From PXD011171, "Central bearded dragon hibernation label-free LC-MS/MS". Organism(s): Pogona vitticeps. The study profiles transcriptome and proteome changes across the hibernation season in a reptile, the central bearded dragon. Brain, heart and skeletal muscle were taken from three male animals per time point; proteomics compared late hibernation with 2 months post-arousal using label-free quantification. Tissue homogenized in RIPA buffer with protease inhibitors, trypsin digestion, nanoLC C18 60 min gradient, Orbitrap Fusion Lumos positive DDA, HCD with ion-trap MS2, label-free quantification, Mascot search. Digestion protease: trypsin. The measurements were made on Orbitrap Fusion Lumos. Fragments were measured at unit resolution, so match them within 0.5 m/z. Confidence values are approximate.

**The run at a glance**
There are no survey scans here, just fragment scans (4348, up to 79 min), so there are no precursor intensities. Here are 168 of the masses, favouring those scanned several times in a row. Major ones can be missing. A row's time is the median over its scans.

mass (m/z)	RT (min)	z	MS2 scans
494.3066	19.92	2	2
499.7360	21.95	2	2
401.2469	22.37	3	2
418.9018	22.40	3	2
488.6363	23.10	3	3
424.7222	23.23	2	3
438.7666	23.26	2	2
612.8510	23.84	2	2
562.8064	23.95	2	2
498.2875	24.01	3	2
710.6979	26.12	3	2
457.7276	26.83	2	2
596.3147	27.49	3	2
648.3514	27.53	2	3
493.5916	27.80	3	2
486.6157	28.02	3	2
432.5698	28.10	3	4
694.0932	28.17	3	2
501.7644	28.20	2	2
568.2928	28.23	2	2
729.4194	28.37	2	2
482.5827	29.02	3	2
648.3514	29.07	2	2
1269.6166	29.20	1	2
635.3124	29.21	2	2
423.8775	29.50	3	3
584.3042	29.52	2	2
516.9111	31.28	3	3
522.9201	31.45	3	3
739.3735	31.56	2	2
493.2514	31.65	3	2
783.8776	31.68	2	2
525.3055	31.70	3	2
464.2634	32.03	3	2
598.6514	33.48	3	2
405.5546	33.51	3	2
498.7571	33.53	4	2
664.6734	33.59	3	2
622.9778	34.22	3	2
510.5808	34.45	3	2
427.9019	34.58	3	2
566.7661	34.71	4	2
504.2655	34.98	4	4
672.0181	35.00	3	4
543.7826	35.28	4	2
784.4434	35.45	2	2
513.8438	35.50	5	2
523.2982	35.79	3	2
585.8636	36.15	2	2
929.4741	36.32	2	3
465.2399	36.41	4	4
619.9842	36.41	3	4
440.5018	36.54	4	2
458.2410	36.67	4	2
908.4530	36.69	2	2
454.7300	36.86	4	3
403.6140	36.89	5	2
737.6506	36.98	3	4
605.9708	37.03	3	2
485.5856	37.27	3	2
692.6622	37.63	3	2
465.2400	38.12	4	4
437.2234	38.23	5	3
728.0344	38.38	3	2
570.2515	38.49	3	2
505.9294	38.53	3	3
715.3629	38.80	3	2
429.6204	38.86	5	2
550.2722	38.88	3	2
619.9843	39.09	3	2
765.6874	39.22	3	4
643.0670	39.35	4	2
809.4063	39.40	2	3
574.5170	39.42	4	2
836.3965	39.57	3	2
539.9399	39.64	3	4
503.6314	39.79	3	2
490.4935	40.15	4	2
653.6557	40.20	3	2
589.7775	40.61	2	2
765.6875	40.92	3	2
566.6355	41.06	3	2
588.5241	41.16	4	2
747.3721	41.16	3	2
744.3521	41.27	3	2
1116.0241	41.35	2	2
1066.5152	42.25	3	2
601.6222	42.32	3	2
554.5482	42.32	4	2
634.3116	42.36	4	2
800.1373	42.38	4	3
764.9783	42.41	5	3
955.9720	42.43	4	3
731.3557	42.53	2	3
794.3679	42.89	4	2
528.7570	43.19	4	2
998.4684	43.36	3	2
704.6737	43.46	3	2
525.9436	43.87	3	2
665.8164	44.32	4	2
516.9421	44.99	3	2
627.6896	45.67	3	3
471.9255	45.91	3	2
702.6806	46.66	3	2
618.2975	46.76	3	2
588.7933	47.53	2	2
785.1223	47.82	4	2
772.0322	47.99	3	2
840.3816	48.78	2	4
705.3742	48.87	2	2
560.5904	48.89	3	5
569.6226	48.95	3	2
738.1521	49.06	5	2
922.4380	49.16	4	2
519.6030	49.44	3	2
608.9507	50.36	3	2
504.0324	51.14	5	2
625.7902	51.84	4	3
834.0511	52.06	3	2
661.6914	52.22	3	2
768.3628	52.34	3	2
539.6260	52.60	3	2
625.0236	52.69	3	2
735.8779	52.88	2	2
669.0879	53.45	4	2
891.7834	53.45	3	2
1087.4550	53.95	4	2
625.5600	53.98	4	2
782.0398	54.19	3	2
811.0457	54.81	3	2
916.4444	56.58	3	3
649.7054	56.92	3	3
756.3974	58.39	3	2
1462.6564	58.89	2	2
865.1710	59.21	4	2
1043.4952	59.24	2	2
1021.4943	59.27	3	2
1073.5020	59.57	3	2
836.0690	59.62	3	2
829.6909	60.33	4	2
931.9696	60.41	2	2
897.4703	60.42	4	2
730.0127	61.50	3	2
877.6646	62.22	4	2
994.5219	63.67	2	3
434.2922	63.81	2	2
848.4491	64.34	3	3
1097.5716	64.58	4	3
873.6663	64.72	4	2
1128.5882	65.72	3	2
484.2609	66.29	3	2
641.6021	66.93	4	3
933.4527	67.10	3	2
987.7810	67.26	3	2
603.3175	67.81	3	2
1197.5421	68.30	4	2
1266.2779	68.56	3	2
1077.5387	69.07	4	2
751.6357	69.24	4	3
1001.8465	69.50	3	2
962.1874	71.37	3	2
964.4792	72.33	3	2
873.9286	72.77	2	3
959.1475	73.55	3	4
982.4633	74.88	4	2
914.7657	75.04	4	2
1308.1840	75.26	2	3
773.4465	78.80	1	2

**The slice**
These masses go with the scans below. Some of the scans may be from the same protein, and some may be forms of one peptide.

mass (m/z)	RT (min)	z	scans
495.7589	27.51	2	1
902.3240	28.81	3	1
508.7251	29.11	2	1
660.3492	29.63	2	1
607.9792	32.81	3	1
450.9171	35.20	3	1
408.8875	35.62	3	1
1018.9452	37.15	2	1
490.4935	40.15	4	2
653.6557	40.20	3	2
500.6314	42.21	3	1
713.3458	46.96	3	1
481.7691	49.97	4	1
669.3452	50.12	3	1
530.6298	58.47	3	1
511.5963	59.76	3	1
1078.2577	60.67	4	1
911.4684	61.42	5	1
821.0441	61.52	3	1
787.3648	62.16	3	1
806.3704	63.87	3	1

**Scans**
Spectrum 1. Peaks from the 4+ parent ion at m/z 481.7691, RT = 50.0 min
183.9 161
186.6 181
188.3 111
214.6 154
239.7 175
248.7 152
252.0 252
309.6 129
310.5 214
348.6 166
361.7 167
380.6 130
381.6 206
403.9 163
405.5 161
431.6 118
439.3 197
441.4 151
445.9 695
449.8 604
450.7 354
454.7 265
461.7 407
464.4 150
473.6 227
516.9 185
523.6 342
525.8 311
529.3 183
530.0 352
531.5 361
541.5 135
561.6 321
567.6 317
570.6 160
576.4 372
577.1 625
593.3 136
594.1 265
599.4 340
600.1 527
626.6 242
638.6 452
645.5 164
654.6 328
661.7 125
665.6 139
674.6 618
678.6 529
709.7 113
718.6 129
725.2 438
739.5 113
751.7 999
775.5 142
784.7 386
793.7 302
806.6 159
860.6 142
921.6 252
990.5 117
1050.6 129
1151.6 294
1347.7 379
Sequence: GAPLHTPVTEDKFGILTK [0.99]
Protein: Electron transfer flavoprotein-ubiquinone oxidoreductase (ETFDH, A0A6J0SL30)
Annotated peaks:
y7++: 403.9
y9-H2O++: 516.9
y9++: 525.8
y5: 531.5
y10++: 576.4
y16+++: 599.4
y12-H2O++: 665.6
y12++: 674.6
y6: 678.6
y13++: 725.2
y14++: 793.7
y7: 806.6
y8: 921.6
y9: 1050.6
y10: 1151.6
y12: 1347.7

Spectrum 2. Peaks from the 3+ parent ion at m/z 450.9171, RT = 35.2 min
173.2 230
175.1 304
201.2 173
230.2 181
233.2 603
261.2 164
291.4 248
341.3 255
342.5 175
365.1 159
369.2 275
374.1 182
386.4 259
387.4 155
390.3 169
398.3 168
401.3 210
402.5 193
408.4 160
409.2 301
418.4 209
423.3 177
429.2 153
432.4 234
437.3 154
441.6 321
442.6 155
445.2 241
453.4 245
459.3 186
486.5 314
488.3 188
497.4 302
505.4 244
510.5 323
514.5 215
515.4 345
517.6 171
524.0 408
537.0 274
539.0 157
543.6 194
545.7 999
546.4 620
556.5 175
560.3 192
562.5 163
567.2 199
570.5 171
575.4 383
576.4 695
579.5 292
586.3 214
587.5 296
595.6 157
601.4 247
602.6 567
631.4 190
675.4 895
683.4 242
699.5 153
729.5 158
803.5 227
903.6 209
Sequence: FLADTKVADSKR [0.99]
Protein: Flotillin (FLOT2, A0ABM5ENQ3)
Annotated peaks:
y1: 175.1
a2: 233.2
b2: 261.2
y3: 390.3
b4-H2O: 429.2
precursor-H2O+++: 445.2
y4-NH3: 488.3
y4: 505.4
y9++: 510.5
y10++: 545.7
y5: 576.4
y11++: 602.6
y6: 675.4
y7: 803.5

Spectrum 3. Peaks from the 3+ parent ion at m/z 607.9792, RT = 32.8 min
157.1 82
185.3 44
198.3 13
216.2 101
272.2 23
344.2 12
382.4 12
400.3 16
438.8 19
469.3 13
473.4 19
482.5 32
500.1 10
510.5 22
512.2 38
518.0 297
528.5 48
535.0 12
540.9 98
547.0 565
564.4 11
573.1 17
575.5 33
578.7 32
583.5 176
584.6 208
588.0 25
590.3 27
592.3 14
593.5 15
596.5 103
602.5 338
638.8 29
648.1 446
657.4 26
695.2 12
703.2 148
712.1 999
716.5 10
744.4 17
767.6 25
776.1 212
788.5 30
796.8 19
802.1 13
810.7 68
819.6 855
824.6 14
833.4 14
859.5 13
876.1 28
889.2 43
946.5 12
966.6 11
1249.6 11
Sequence: ALSKQEMQTATSQRSR [0.99]
Protein: Heterogeneous nuclear ribonucleoprotein A3 isoform X1 (HNRNPA3, A0ABM5EU15)
Annotated peaks:
a2 or y1-H2O: 157.1
b2: 185.3
b3: 272.2
b5-H2O: 510.5
y9++ or y13+++: 518.0
y14-H2O+++: 540.9
y14+++: 547.0
y10++: 583.5
y15+++: 584.6
y11++: 648.1
b6: 657.4
b13++ or y12-H2O++: 703.2
y12++: 712.1
y13++: 776.1
y14-H2O++: 810.7
y14++: 819.6
y15++: 876.1

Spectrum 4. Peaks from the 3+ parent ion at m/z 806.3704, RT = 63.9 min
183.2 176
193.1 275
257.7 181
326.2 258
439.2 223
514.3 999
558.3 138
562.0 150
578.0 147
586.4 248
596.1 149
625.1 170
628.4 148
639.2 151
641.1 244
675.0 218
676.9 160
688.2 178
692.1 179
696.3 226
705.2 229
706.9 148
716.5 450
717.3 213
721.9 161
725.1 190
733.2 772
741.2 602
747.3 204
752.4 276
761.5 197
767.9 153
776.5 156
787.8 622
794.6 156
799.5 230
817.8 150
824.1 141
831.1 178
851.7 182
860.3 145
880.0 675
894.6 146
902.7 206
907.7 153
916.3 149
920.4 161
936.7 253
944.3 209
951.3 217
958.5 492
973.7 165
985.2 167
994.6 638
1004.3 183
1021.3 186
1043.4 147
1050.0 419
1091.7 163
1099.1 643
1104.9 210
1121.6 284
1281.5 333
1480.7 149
Sequence: GYPLDLFMAQC(cam)YGNASDPGKGR [0.99]
Protein: 2-oxoisovalerate dehydrogenase subunit alpha (BCKDHA, A0ABM5ET01)
Annotated peaks:
a2: 193.1
y5++: 257.7
y5: 514.3
y17+++: 625.1
y13++: 705.2
y7: 716.5
y7 iso1: 717.3
y20+++: 733.2
y14++: 741.2
y21+++ or y8: 787.8
b15++: 851.7
y16++: 880.0
y17++: 936.7
y10: 958.5
y18-H2O++: 985.2
y20++: 1099.1
y11: 1121.6
y12: 1281.5
y14: 1480.7

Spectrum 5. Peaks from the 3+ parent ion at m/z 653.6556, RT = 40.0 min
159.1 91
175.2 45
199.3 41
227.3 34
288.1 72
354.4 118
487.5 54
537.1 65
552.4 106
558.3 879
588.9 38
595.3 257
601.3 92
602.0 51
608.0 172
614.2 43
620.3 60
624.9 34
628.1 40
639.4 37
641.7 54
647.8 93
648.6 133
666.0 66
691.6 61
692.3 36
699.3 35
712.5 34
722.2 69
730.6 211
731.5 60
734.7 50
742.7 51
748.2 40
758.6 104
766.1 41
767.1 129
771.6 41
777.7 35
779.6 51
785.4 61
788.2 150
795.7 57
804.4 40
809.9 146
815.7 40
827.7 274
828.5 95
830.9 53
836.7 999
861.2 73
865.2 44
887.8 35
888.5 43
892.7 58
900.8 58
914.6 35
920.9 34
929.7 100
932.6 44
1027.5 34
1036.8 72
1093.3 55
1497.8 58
Sequence: TGEPDEEEGTLRNSIRR [0.99]
Protein: FXYD domain-containing ion transport regulator (LOC110090913, A0A6J0VC83)
Annotated peaks:
b2: 159.1
y1: 175.2
b3: 288.1
y9++: 537.1
y14-H2O+++ or y14-NH3+++: 552.4
y14+++: 558.3
precursor-H2O+++: 647.8
y11++: 666.0
y12++: 730.6
b14++: 758.6
y13++: 788.2
y14-H2O++: 827.7
y14++: 836.7
y7: 914.6
y16++: 929.7
b14-H2O: 1497.8

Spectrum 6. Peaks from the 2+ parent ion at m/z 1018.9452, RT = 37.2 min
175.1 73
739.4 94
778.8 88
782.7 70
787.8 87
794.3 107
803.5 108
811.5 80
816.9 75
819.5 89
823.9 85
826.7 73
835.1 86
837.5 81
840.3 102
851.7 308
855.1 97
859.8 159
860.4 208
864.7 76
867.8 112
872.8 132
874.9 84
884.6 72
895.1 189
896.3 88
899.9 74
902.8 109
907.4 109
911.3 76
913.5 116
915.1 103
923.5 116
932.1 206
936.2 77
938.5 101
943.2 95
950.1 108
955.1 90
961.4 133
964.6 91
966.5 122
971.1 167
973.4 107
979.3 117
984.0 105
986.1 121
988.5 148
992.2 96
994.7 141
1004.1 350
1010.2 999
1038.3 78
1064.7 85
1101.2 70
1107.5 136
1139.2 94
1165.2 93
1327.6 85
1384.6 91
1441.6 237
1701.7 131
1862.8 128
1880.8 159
Sequence: SSGSPYGGGYGSGGGSGGYGGRR [0.90]
Protein: Heterogeneous nuclear ribonucleoprotein A3 isoform X1 (HNRNPA3, A0ABM5EU15)
Annotated peaks:
y18++: 811.5
b10: 913.5
y10: 923.5
y21++ or b22++: 932.1
y22-H2O++: 966.5
precursor-H2O++: 1010.2
y13-NH3: 1107.5
y15-NH3: 1327.6
y16-NH3: 1384.6
y17-NH3: 1441.6
y19-NH3: 1701.7
y21 or b22: 1862.8

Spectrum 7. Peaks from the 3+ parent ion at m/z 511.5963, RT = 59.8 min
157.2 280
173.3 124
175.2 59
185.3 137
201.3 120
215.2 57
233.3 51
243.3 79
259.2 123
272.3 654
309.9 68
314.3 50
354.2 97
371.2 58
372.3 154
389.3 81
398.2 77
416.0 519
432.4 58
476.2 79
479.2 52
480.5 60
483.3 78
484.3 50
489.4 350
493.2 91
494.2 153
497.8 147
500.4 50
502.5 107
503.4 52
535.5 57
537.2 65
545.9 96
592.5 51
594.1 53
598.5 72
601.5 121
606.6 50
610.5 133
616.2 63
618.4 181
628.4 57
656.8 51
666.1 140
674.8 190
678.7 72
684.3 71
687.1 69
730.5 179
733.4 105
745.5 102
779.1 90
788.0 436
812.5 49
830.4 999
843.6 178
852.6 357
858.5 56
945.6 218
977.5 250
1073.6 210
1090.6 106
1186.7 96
Sequence: ALEELFPDWKER [0.99]
Protein: Electron transfer flavoprotein-ubiquinone oxidoreductase (ETFDH, A0A6J0SL30)
Annotated peaks:
a2 or y1-H2O: 157.2
y1: 175.2
b2: 185.3
y4++: 309.9
b3: 314.3
y6++: 416.0
y3: 432.4
y7++: 489.4
y8++: 545.9
y9-H2O++ or y4-NH3: 601.5
y9++: 610.5
y4: 618.4
y10-H2O++: 666.1
y10++: 674.8
y5: 733.4
y6-H2O: 812.5
y6: 830.4
y7: 977.5
y8-NH3 or a9: 1073.6
y8: 1090.6

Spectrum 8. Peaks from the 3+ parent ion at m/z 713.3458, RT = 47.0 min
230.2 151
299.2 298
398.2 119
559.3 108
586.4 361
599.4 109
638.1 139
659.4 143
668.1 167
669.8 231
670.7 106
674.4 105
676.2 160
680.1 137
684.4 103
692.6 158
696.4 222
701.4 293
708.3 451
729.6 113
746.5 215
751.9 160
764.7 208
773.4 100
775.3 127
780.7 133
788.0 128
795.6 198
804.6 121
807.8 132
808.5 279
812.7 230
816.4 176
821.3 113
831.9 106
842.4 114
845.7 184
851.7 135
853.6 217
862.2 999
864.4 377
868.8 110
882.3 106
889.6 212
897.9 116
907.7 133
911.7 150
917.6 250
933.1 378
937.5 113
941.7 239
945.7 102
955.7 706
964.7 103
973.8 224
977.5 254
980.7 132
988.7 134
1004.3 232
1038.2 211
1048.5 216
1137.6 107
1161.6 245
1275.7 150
Sequence: NDSVPVNHNLAIYDGPEQR [0.99]
Protein: Electron transfer flavoprotein-ubiquinone oxidoreductase (ETFDH, A0A6J0SL30)
Annotated peaks:
b2: 230.2
b4-H2O: 398.2
y5: 586.4
b12++: 638.1
y6: 701.4
y15++: 862.2
y7: 864.4
y16++: 911.7
y8 or b9: 977.5
y9: 1048.5
b11 or y10: 1161.6
y11: 1275.7

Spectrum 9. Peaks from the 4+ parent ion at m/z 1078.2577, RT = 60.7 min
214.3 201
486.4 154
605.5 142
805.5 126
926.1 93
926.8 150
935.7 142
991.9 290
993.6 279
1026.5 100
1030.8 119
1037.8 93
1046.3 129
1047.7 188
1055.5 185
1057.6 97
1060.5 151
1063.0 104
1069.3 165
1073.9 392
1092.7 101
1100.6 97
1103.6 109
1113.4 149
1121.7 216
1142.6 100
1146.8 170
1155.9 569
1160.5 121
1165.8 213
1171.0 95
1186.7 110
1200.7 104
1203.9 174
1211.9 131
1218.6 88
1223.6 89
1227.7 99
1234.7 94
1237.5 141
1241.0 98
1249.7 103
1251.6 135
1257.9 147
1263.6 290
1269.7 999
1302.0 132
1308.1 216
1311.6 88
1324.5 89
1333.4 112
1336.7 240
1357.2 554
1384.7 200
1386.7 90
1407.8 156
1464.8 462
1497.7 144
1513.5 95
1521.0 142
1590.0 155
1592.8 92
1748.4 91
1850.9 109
Sequence: QIFDPTLGMEHC(cam)DTQNISLQMGSNKGASQQGMTVYGLPR [0.99]
Protein: Calponin (CNN1, A0ABM5FQM1)
Annotated peaks:
a2: 214.3
y5: 605.5
y7: 805.5
y18++: 926.1
y9: 993.6
y20++: 1055.5
y29+++: 1060.5
precursor-H2O++++: 1073.9
y10: 1121.7
y22++: 1155.9
y33+++ or y23-NH3++: 1203.9
y34+++: 1237.5
y11: 1249.7
b11-H2O: 1251.6
y36+++: 1308.1
y25++: 1333.4
y12: 1336.7
y37+++: 1357.2
y13: 1407.8
y14: 1464.8
y29++: 1590.0
y15: 1592.8
y32++: 1748.4
y18: 1850.9

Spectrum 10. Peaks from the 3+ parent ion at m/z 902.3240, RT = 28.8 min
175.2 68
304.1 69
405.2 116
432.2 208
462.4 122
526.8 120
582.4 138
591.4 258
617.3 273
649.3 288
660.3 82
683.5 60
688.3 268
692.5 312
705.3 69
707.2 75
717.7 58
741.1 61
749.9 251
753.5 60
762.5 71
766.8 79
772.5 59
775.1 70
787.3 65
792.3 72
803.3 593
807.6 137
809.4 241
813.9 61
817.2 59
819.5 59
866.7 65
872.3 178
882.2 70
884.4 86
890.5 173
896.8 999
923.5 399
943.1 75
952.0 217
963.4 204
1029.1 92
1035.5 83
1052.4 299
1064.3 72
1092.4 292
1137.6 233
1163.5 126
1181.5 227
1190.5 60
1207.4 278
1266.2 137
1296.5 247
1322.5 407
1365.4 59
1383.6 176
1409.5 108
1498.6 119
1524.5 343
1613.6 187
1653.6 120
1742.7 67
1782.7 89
Sequence: RC(cam)DGQADC(cam)EDDSDEENC(cam)GC(cam)KER [0.99]
Protein: Atrial natriuretic peptide-converting enzyme isoform X1 (CORIN, A0ABM5GIB0)
Annotated peaks:
y1: 175.2
y2: 304.1
y6++: 405.2
b3 or y3: 432.2
y7++: 462.4
y8++: 526.8
y9++: 591.4
b5: 617.3
y5: 649.3
a6: 660.3
y11-H2O++: 683.5
b6: 688.3
y11++: 692.5
b12++: 705.3
y12++: 749.9
y6-NH3: 792.3
b7: 803.3
y13++: 807.6
y6: 809.4
y14++: 872.3
precursor-H2O+++: 896.8
y7: 923.5
y15-H2O++: 943.1
y15++: 952.0
b8: 963.4
b17++: 1029.1
y8-NH3: 1035.5
y8: 1052.4
b9: 1092.4
y19++ or b19++: 1137.6
y9-H2O: 1163.5
y9: 1181.5
b10-NH3: 1190.5
b10: 1207.4
b21++ or y21-H2O++: 1266.2
y10: 1296.5
b11: 1322.5
y11: 1383.6
b12: 1409.5
y12: 1498.6
b13: 1524.5
y13: 1613.6
b14: 1653.6
y14: 1742.7
b15: 1782.7

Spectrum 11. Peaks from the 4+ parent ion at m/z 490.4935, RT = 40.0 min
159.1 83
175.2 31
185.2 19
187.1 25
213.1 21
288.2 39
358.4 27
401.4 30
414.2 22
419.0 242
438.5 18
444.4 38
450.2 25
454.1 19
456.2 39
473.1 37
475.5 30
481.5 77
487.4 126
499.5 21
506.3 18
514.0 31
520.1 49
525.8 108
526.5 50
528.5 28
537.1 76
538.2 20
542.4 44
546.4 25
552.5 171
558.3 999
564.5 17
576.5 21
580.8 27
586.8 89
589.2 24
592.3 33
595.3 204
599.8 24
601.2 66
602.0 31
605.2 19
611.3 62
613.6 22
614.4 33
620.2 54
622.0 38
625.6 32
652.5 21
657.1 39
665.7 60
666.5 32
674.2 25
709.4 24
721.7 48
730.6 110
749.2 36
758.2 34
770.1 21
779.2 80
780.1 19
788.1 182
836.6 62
Same neutral mass as scan 5, in a different charge state and at about the same time. Shared peaks include scan 5's b2, b3, y1, y12++, y13++, y14++ and y14+++.
Sequence: TGEPDEEEGTLRNSIRR [0.99]
Protein: FXYD domain-containing ion transport regulator (LOC110090913, A0A6J0VC83)
Annotated peaks:
b2: 159.1
y1: 175.2
b3: 288.2
y12+++: 487.4
y13+++: 525.8
y14+++: 558.3
y15-H2O+++ or y15-NH3+++: 595.3
y12++: 730.6
y13++: 788.1
y14++: 836.6

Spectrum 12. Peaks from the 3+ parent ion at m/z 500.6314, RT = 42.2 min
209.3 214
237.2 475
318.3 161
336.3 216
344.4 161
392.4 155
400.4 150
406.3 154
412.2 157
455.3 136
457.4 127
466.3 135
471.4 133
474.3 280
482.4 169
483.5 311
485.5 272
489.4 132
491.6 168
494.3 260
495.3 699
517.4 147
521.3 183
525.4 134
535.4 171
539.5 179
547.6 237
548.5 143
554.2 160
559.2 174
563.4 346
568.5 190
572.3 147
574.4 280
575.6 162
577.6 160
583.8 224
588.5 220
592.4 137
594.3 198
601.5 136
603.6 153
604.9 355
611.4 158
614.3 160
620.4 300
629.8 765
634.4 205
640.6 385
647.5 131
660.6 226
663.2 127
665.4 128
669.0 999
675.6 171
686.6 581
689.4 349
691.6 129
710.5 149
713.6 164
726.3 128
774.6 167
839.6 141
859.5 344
Sequence: KLAAEKGIDLSQVK [0.99]
Protein: Acetyltransferase component of pyruvate dehydrogenase complex (DLAT, A0ABM5EQH7)
Annotated peaks:
b8++: 406.3
y9++: 494.3
y5: 574.4
y11++: 594.3
y12++: 629.8
y13++: 686.6
y6: 689.4
y8: 859.5

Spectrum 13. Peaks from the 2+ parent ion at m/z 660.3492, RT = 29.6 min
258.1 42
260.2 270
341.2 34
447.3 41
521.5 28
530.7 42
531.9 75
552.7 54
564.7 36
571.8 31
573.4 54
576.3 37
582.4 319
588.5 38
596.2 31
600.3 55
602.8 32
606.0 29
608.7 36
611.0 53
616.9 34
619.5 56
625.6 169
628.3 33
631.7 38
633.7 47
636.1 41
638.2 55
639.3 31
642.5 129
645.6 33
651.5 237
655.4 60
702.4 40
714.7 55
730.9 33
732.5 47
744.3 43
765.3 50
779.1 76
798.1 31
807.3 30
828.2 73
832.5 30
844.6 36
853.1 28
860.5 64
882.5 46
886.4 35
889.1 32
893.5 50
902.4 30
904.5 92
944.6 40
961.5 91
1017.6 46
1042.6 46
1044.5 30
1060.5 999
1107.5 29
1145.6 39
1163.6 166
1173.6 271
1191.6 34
Sequence: GVTTTQRGGSDLK [0.99]
Protein: Fibrinogen alpha chain (FGA, A0A6J0SKZ0)
Annotated peaks:
b3: 258.1
y2: 260.2
b4-H2O: 341.2
y6: 576.3
y11++: 582.4
b6: 588.5
precursor-H2O++: 651.5
y7: 732.5
b7: 744.3
y8: 860.5
y9-NH3: 944.6
y9: 961.5
b11-H2O: 1042.6
y10-H2O: 1044.5
b11: 1060.5
y11: 1163.6
b12: 1173.6

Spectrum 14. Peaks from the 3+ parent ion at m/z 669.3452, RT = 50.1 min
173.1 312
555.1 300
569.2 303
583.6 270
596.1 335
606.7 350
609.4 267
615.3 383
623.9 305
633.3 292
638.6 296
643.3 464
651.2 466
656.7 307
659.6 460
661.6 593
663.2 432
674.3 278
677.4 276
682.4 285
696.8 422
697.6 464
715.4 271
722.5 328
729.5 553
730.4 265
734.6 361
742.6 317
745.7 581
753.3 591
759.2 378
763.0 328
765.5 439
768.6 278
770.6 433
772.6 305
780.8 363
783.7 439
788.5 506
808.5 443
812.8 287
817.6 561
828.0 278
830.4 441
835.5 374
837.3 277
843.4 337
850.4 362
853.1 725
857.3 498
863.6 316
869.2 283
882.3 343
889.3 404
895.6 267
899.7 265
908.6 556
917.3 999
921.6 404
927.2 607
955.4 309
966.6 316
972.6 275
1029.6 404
Sequence: TAEAQLAYELQGAKEQQK [0.90]
Protein: Flotillin (FLOT2, A0ABM5ENQ3)
Annotated peaks:
b2: 173.1
y15+++: 569.2
b12++: 638.6
y11++: 661.6
b13++: 674.3
y12++: 696.8
y13++: 753.3
y7: 788.5
y14++: 817.6
y15++: 853.1
y16++: 917.3
y9: 1029.6

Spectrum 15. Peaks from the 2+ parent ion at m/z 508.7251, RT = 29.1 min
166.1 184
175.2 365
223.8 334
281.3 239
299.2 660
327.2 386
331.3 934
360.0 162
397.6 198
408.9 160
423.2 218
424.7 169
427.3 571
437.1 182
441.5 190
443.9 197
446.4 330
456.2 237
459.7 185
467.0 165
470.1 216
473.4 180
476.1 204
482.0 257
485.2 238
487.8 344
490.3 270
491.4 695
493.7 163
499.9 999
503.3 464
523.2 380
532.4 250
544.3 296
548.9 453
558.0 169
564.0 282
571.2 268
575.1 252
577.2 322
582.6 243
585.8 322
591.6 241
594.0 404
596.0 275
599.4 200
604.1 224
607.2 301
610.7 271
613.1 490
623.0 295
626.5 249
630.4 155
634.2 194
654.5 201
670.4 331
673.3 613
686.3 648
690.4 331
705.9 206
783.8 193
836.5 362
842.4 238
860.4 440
Sequence: YYEDDRR [0.99]
Protein: Electron transfer flavoprotein regulatory factor 1 (ETFRF1, A0A6J0U7K7)
Annotated peaks:
y1: 175.2
y4++: 281.3
a2: 299.2
b2: 327.2
y2: 331.3
y6++: 427.3
y3: 446.4
b3: 456.2
precursor-H2O++: 499.9
y4-NH3: 544.3
b4: 571.2
b5: 686.3
y5: 690.4
b6: 842.4

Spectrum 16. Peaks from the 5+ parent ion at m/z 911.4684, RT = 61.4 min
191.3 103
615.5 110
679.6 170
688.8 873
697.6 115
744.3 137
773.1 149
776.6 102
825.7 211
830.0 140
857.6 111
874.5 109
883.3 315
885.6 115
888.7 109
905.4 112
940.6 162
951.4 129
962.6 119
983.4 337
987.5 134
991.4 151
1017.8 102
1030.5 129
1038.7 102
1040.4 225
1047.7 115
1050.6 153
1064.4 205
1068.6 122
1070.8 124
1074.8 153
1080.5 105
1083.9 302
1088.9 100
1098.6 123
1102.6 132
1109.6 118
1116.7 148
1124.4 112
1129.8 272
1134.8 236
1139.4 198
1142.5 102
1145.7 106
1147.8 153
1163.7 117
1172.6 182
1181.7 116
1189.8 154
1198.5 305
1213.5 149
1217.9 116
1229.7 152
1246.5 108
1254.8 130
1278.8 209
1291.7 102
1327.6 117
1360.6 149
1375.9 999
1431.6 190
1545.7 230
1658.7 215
Sequence: AFNYVDDRESYANIQMQLTQSNSINFQPPIQDKPLKVLK [0.90]
Protein: Fibrinogen alpha chain (FGA, A0A6J0SKZ0)
Annotated peaks:
y6-H2O or y12-H2O++: 679.6
y12++: 688.8
y6: 697.6
y7: 825.7
b14++: 830.0
y15++: 883.3
y8: 940.6
y17++: 983.4
y18++: 1040.4
y9-H2O: 1050.6
y9: 1068.6
y19-H2O++: 1074.8
b18++: 1080.5
y19++: 1083.9
y20++: 1147.8
y10-H2O: 1163.7
y10: 1181.7
y21++: 1198.5
y22++: 1254.8
y11: 1278.8
b11: 1360.6
y12: 1375.9
b12: 1431.6
b13: 1545.7
b14: 1658.7

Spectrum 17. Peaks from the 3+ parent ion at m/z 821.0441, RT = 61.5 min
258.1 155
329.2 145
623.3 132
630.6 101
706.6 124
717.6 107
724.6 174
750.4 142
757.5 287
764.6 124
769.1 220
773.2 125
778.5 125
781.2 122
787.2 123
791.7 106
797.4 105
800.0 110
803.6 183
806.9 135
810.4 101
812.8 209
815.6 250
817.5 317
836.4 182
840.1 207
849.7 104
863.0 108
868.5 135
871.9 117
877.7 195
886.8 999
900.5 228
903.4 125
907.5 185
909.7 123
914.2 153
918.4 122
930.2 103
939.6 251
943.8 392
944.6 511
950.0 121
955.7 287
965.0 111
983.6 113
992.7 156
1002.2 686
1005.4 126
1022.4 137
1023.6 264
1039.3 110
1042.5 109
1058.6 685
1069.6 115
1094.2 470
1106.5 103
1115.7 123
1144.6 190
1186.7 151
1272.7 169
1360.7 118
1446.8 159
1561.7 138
Sequence: SSTALDDPLDSSSYWSKDLSMR [0.90]
Protein: SUN domain-containing protein 2 isoform X1 (SUN2, A0A6J0T7F5)
Annotated peaks:
b3-H2O: 258.1
b4-H2O: 329.2
b8: 787.2
y7: 836.4
y15-H2O++: 877.7
y15++: 886.8
b9: 900.5
y16++: 943.8
y8: 1022.4
b20-H2O++: 1069.6
y10: 1272.7
y12: 1446.8
y13: 1561.7

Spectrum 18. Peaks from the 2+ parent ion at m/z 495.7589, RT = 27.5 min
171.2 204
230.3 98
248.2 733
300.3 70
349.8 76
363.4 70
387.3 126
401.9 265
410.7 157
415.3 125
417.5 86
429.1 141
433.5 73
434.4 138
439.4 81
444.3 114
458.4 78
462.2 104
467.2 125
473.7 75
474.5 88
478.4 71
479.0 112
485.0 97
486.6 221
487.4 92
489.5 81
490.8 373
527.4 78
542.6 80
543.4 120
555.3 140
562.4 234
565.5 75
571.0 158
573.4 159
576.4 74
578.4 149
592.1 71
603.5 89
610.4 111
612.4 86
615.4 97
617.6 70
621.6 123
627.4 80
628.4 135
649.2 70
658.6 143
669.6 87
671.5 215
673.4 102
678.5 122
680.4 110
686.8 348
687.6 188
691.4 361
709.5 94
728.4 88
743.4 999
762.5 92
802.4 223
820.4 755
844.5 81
Sequence: GLEEKADTK [0.99]
Protein: Caveolin (CAV2, A0A6J0TED0)
Annotated peaks:
b2: 171.2
y2: 248.2
b3: 300.3
y3: 363.4
y7++: 410.7
y4: 434.4
y8-H2O++: 458.4
y5: 562.4
b6-H2O: 610.4
b6: 628.4
y6-H2O: 673.4
y6: 691.4
b7: 743.4
y7-H2O: 802.4
y7: 820.4
b8: 844.5

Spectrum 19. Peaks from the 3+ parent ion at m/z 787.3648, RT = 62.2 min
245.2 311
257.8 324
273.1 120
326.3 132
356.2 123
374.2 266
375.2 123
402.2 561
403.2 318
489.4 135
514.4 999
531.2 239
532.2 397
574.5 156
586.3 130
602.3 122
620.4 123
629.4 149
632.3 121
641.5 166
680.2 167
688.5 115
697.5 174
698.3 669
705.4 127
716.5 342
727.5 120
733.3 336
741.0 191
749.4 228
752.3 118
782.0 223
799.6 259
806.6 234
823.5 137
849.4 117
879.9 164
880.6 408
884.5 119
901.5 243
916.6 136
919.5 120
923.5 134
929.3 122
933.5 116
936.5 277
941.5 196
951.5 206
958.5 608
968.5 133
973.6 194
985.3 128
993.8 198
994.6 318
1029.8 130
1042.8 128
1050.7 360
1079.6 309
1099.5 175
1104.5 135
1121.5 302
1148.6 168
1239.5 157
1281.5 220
Relative to scan 4, this peptide measures about 57.02 Da lighter. Recurring here: scan 4's y10, y11, y12, y13++, y14++, y16++, y17++ and y20+++.
Sequence: YPLDLFMAQC(cam)YGNASDPGKGR [0.99]
Protein: 2-oxoisovalerate dehydrogenase subunit alpha (BCKDHA, A0ABM5ET01)
Annotated peaks:
b4++: 245.2
y5++: 257.8
b3-H2O: 356.2
b3: 374.2
b4: 489.4
y5: 514.4
b5: 602.3
b10++: 620.4
y6: 629.4
y12++: 641.5
y13++: 705.4
y7: 716.5
y20+++: 733.3
y14++: 741.0
b6: 749.4
y15++: 806.6
y16++: 879.9
y9-NH3: 884.5
y9: 901.5
a8: 923.5
b8-H2O: 933.5
y17++: 936.5
y10-NH3: 941.5
b8: 951.5
y10: 958.5
y19++: 1050.7
b9: 1079.6
y11-NH3: 1104.5
y11: 1121.5
b10: 1239.5
y12: 1281.5

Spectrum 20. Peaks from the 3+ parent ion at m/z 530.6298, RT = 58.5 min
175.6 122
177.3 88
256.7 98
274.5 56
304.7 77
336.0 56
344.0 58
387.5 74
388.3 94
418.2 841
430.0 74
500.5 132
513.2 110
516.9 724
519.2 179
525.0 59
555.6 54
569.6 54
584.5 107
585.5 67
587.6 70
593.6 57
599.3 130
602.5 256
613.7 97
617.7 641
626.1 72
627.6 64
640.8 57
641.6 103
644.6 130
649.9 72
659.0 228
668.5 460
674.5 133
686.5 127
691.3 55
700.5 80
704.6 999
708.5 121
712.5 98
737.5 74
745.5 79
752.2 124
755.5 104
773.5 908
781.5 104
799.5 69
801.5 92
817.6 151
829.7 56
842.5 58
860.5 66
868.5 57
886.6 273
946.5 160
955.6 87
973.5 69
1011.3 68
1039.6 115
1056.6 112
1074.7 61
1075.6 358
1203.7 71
Sequence: SSVLKEEISTVLER [0.99]
Protein: Fibrinogen alpha chain (FGA, A0A6J0SKZ0)
Annotated peaks:
precursor-H2O+++: 525.0
b11++: 587.6
y10-H2O++: 593.6
y5-H2O: 599.3
y10++: 602.5
y5: 617.7
y11++: 659.0
y6-H2O: 686.5
y6: 704.6
b13++ or y12++: 708.5
y13++: 752.2
b7-H2O: 755.5
b7: 773.5
y7-H2O: 799.5
y7: 817.6
b8-H2O: 868.5
b8: 886.6
y8: 946.5
b9-H2O: 955.6
b9: 973.5
b10-H2O: 1056.6
b10: 1074.7
y9: 1075.6
y10: 1203.7

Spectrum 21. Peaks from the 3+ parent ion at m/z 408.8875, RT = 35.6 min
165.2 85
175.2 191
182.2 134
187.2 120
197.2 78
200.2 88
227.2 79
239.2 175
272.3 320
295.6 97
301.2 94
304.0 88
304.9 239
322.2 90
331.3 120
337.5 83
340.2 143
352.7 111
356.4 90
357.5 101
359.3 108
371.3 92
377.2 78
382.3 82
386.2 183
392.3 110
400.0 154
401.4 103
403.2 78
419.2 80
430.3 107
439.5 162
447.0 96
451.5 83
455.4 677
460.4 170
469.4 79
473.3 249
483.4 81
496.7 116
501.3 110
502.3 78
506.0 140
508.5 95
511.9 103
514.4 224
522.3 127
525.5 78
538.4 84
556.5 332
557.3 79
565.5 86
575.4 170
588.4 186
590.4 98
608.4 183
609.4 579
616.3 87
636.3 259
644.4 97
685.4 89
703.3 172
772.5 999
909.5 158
Sequence: ITTHYSIHPR [0.99]
Protein: Electron transfer flavoprotein-ubiquinone oxidoreductase (ETFDH, A0A6J0SL30)
Annotated peaks:
y1: 175.2
a2: 187.2
b2-H2O: 197.2
b4++: 227.2
y2: 272.3
y3-NH3: 392.3
precursor-H2O+++: 403.2
y7++: 455.4
y8++: 506.0
y4: 522.3
y9++: 556.5
y5: 609.4
b5: 616.3
b6-H2O: 685.4
b6: 703.3
y6: 772.5
y7: 909.5

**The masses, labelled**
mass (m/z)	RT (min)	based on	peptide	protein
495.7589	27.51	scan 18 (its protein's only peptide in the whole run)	GLEEKADTK	CAV2 (rests on one peptide)
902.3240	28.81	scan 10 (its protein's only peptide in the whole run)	RC(cam)DGQADC(cam)EDDSDEENC(cam)GC(cam)KER	CORIN (rests on one peptide)
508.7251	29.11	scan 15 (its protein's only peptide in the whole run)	YYEDDRR	ETFRF1 (rests on one peptide)
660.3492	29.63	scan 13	GVTTTQRGGSDLK	FGA
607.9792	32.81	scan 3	ALSKQEMQTATSQRSR	HNRNPA3
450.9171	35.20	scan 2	FLADTKVADSKR	FLOT2
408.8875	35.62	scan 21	ITTHYSIHPR	ETFDH
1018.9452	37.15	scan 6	SSGSPYGGGYGSGGGSGGYGGRR	HNRNPA3
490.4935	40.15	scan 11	TGEPDEEEGTLRNSIRR	FXYD domain-containing ion transport regulator (A0A6J0VC83)
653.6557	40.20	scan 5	TGEPDEEEGTLRNSIRR	FXYD domain-containing ion transport regulator (A0A6J0VC83)
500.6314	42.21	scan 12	KLAAEKGIDLSQVK	DLAT
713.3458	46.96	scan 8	NDSVPVNHNLAIYDGPEQR	ETFDH
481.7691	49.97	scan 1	GAPLHTPVTEDKFGILTK	ETFDH
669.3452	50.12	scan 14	TAEAQLAYELQGAKEQQK	FLOT2
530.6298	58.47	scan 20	SSVLKEEISTVLER	FGA
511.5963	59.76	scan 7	ALEELFPDWKER	ETFDH
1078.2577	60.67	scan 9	QIFDPTLGMEHC(cam)DTQNISLQMGSNKGASQQGMTVYGLPR	CNN1
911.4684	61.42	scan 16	AFNYVDDRESYANIQMQLTQSNSINFQPPIQDKPLKVLK	FGA
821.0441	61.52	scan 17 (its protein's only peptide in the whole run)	SSTALDDPLDSSSYWSKDLSMR	SUN2 (rests on one peptide)
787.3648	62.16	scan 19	YPLDLFMAQC(cam)YGNASDPGKGR	BCKDHA
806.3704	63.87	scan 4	GYPLDLFMAQC(cam)YGNASDPGKGR	BCKDHA

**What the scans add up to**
- Scans 1, 7, 8 and 21: 4 peptides of Electron transfer flavoprotein-ubiquinone oxidoreductase (ETFDH, A0A6J0SL30). These scans cover residues 44-53, 125-154 and 543-561 of its 619 residues.
- Scans 2 and 14: 2 peptides of Flotillin (FLOT2, A0ABM5ENQ3). These scans cover residues 206-217 and 234-251 of its 428 residues.
- Scans 3 and 6: 2 peptides of Heterogeneous nuclear ribonucleoprotein A3 isoform X1 (HNRNPA3, A0ABM5EU15). These scans cover residues 198-213 and 353-375 of its 376 residues.
- Scans 4 and 19: 2 peptides of 2-oxoisovalerate dehydrogenase subunit alpha (BCKDHA, A0ABM5ET01). These scans cover residues 164-185 of its 441 residues.
- Scans 13, 16 and 20: 3 peptides of Fibrinogen alpha chain (FGA, A0A6J0SKZ0). These scans cover residues 116-129, 201-239 and 304-316 of its 755 residues.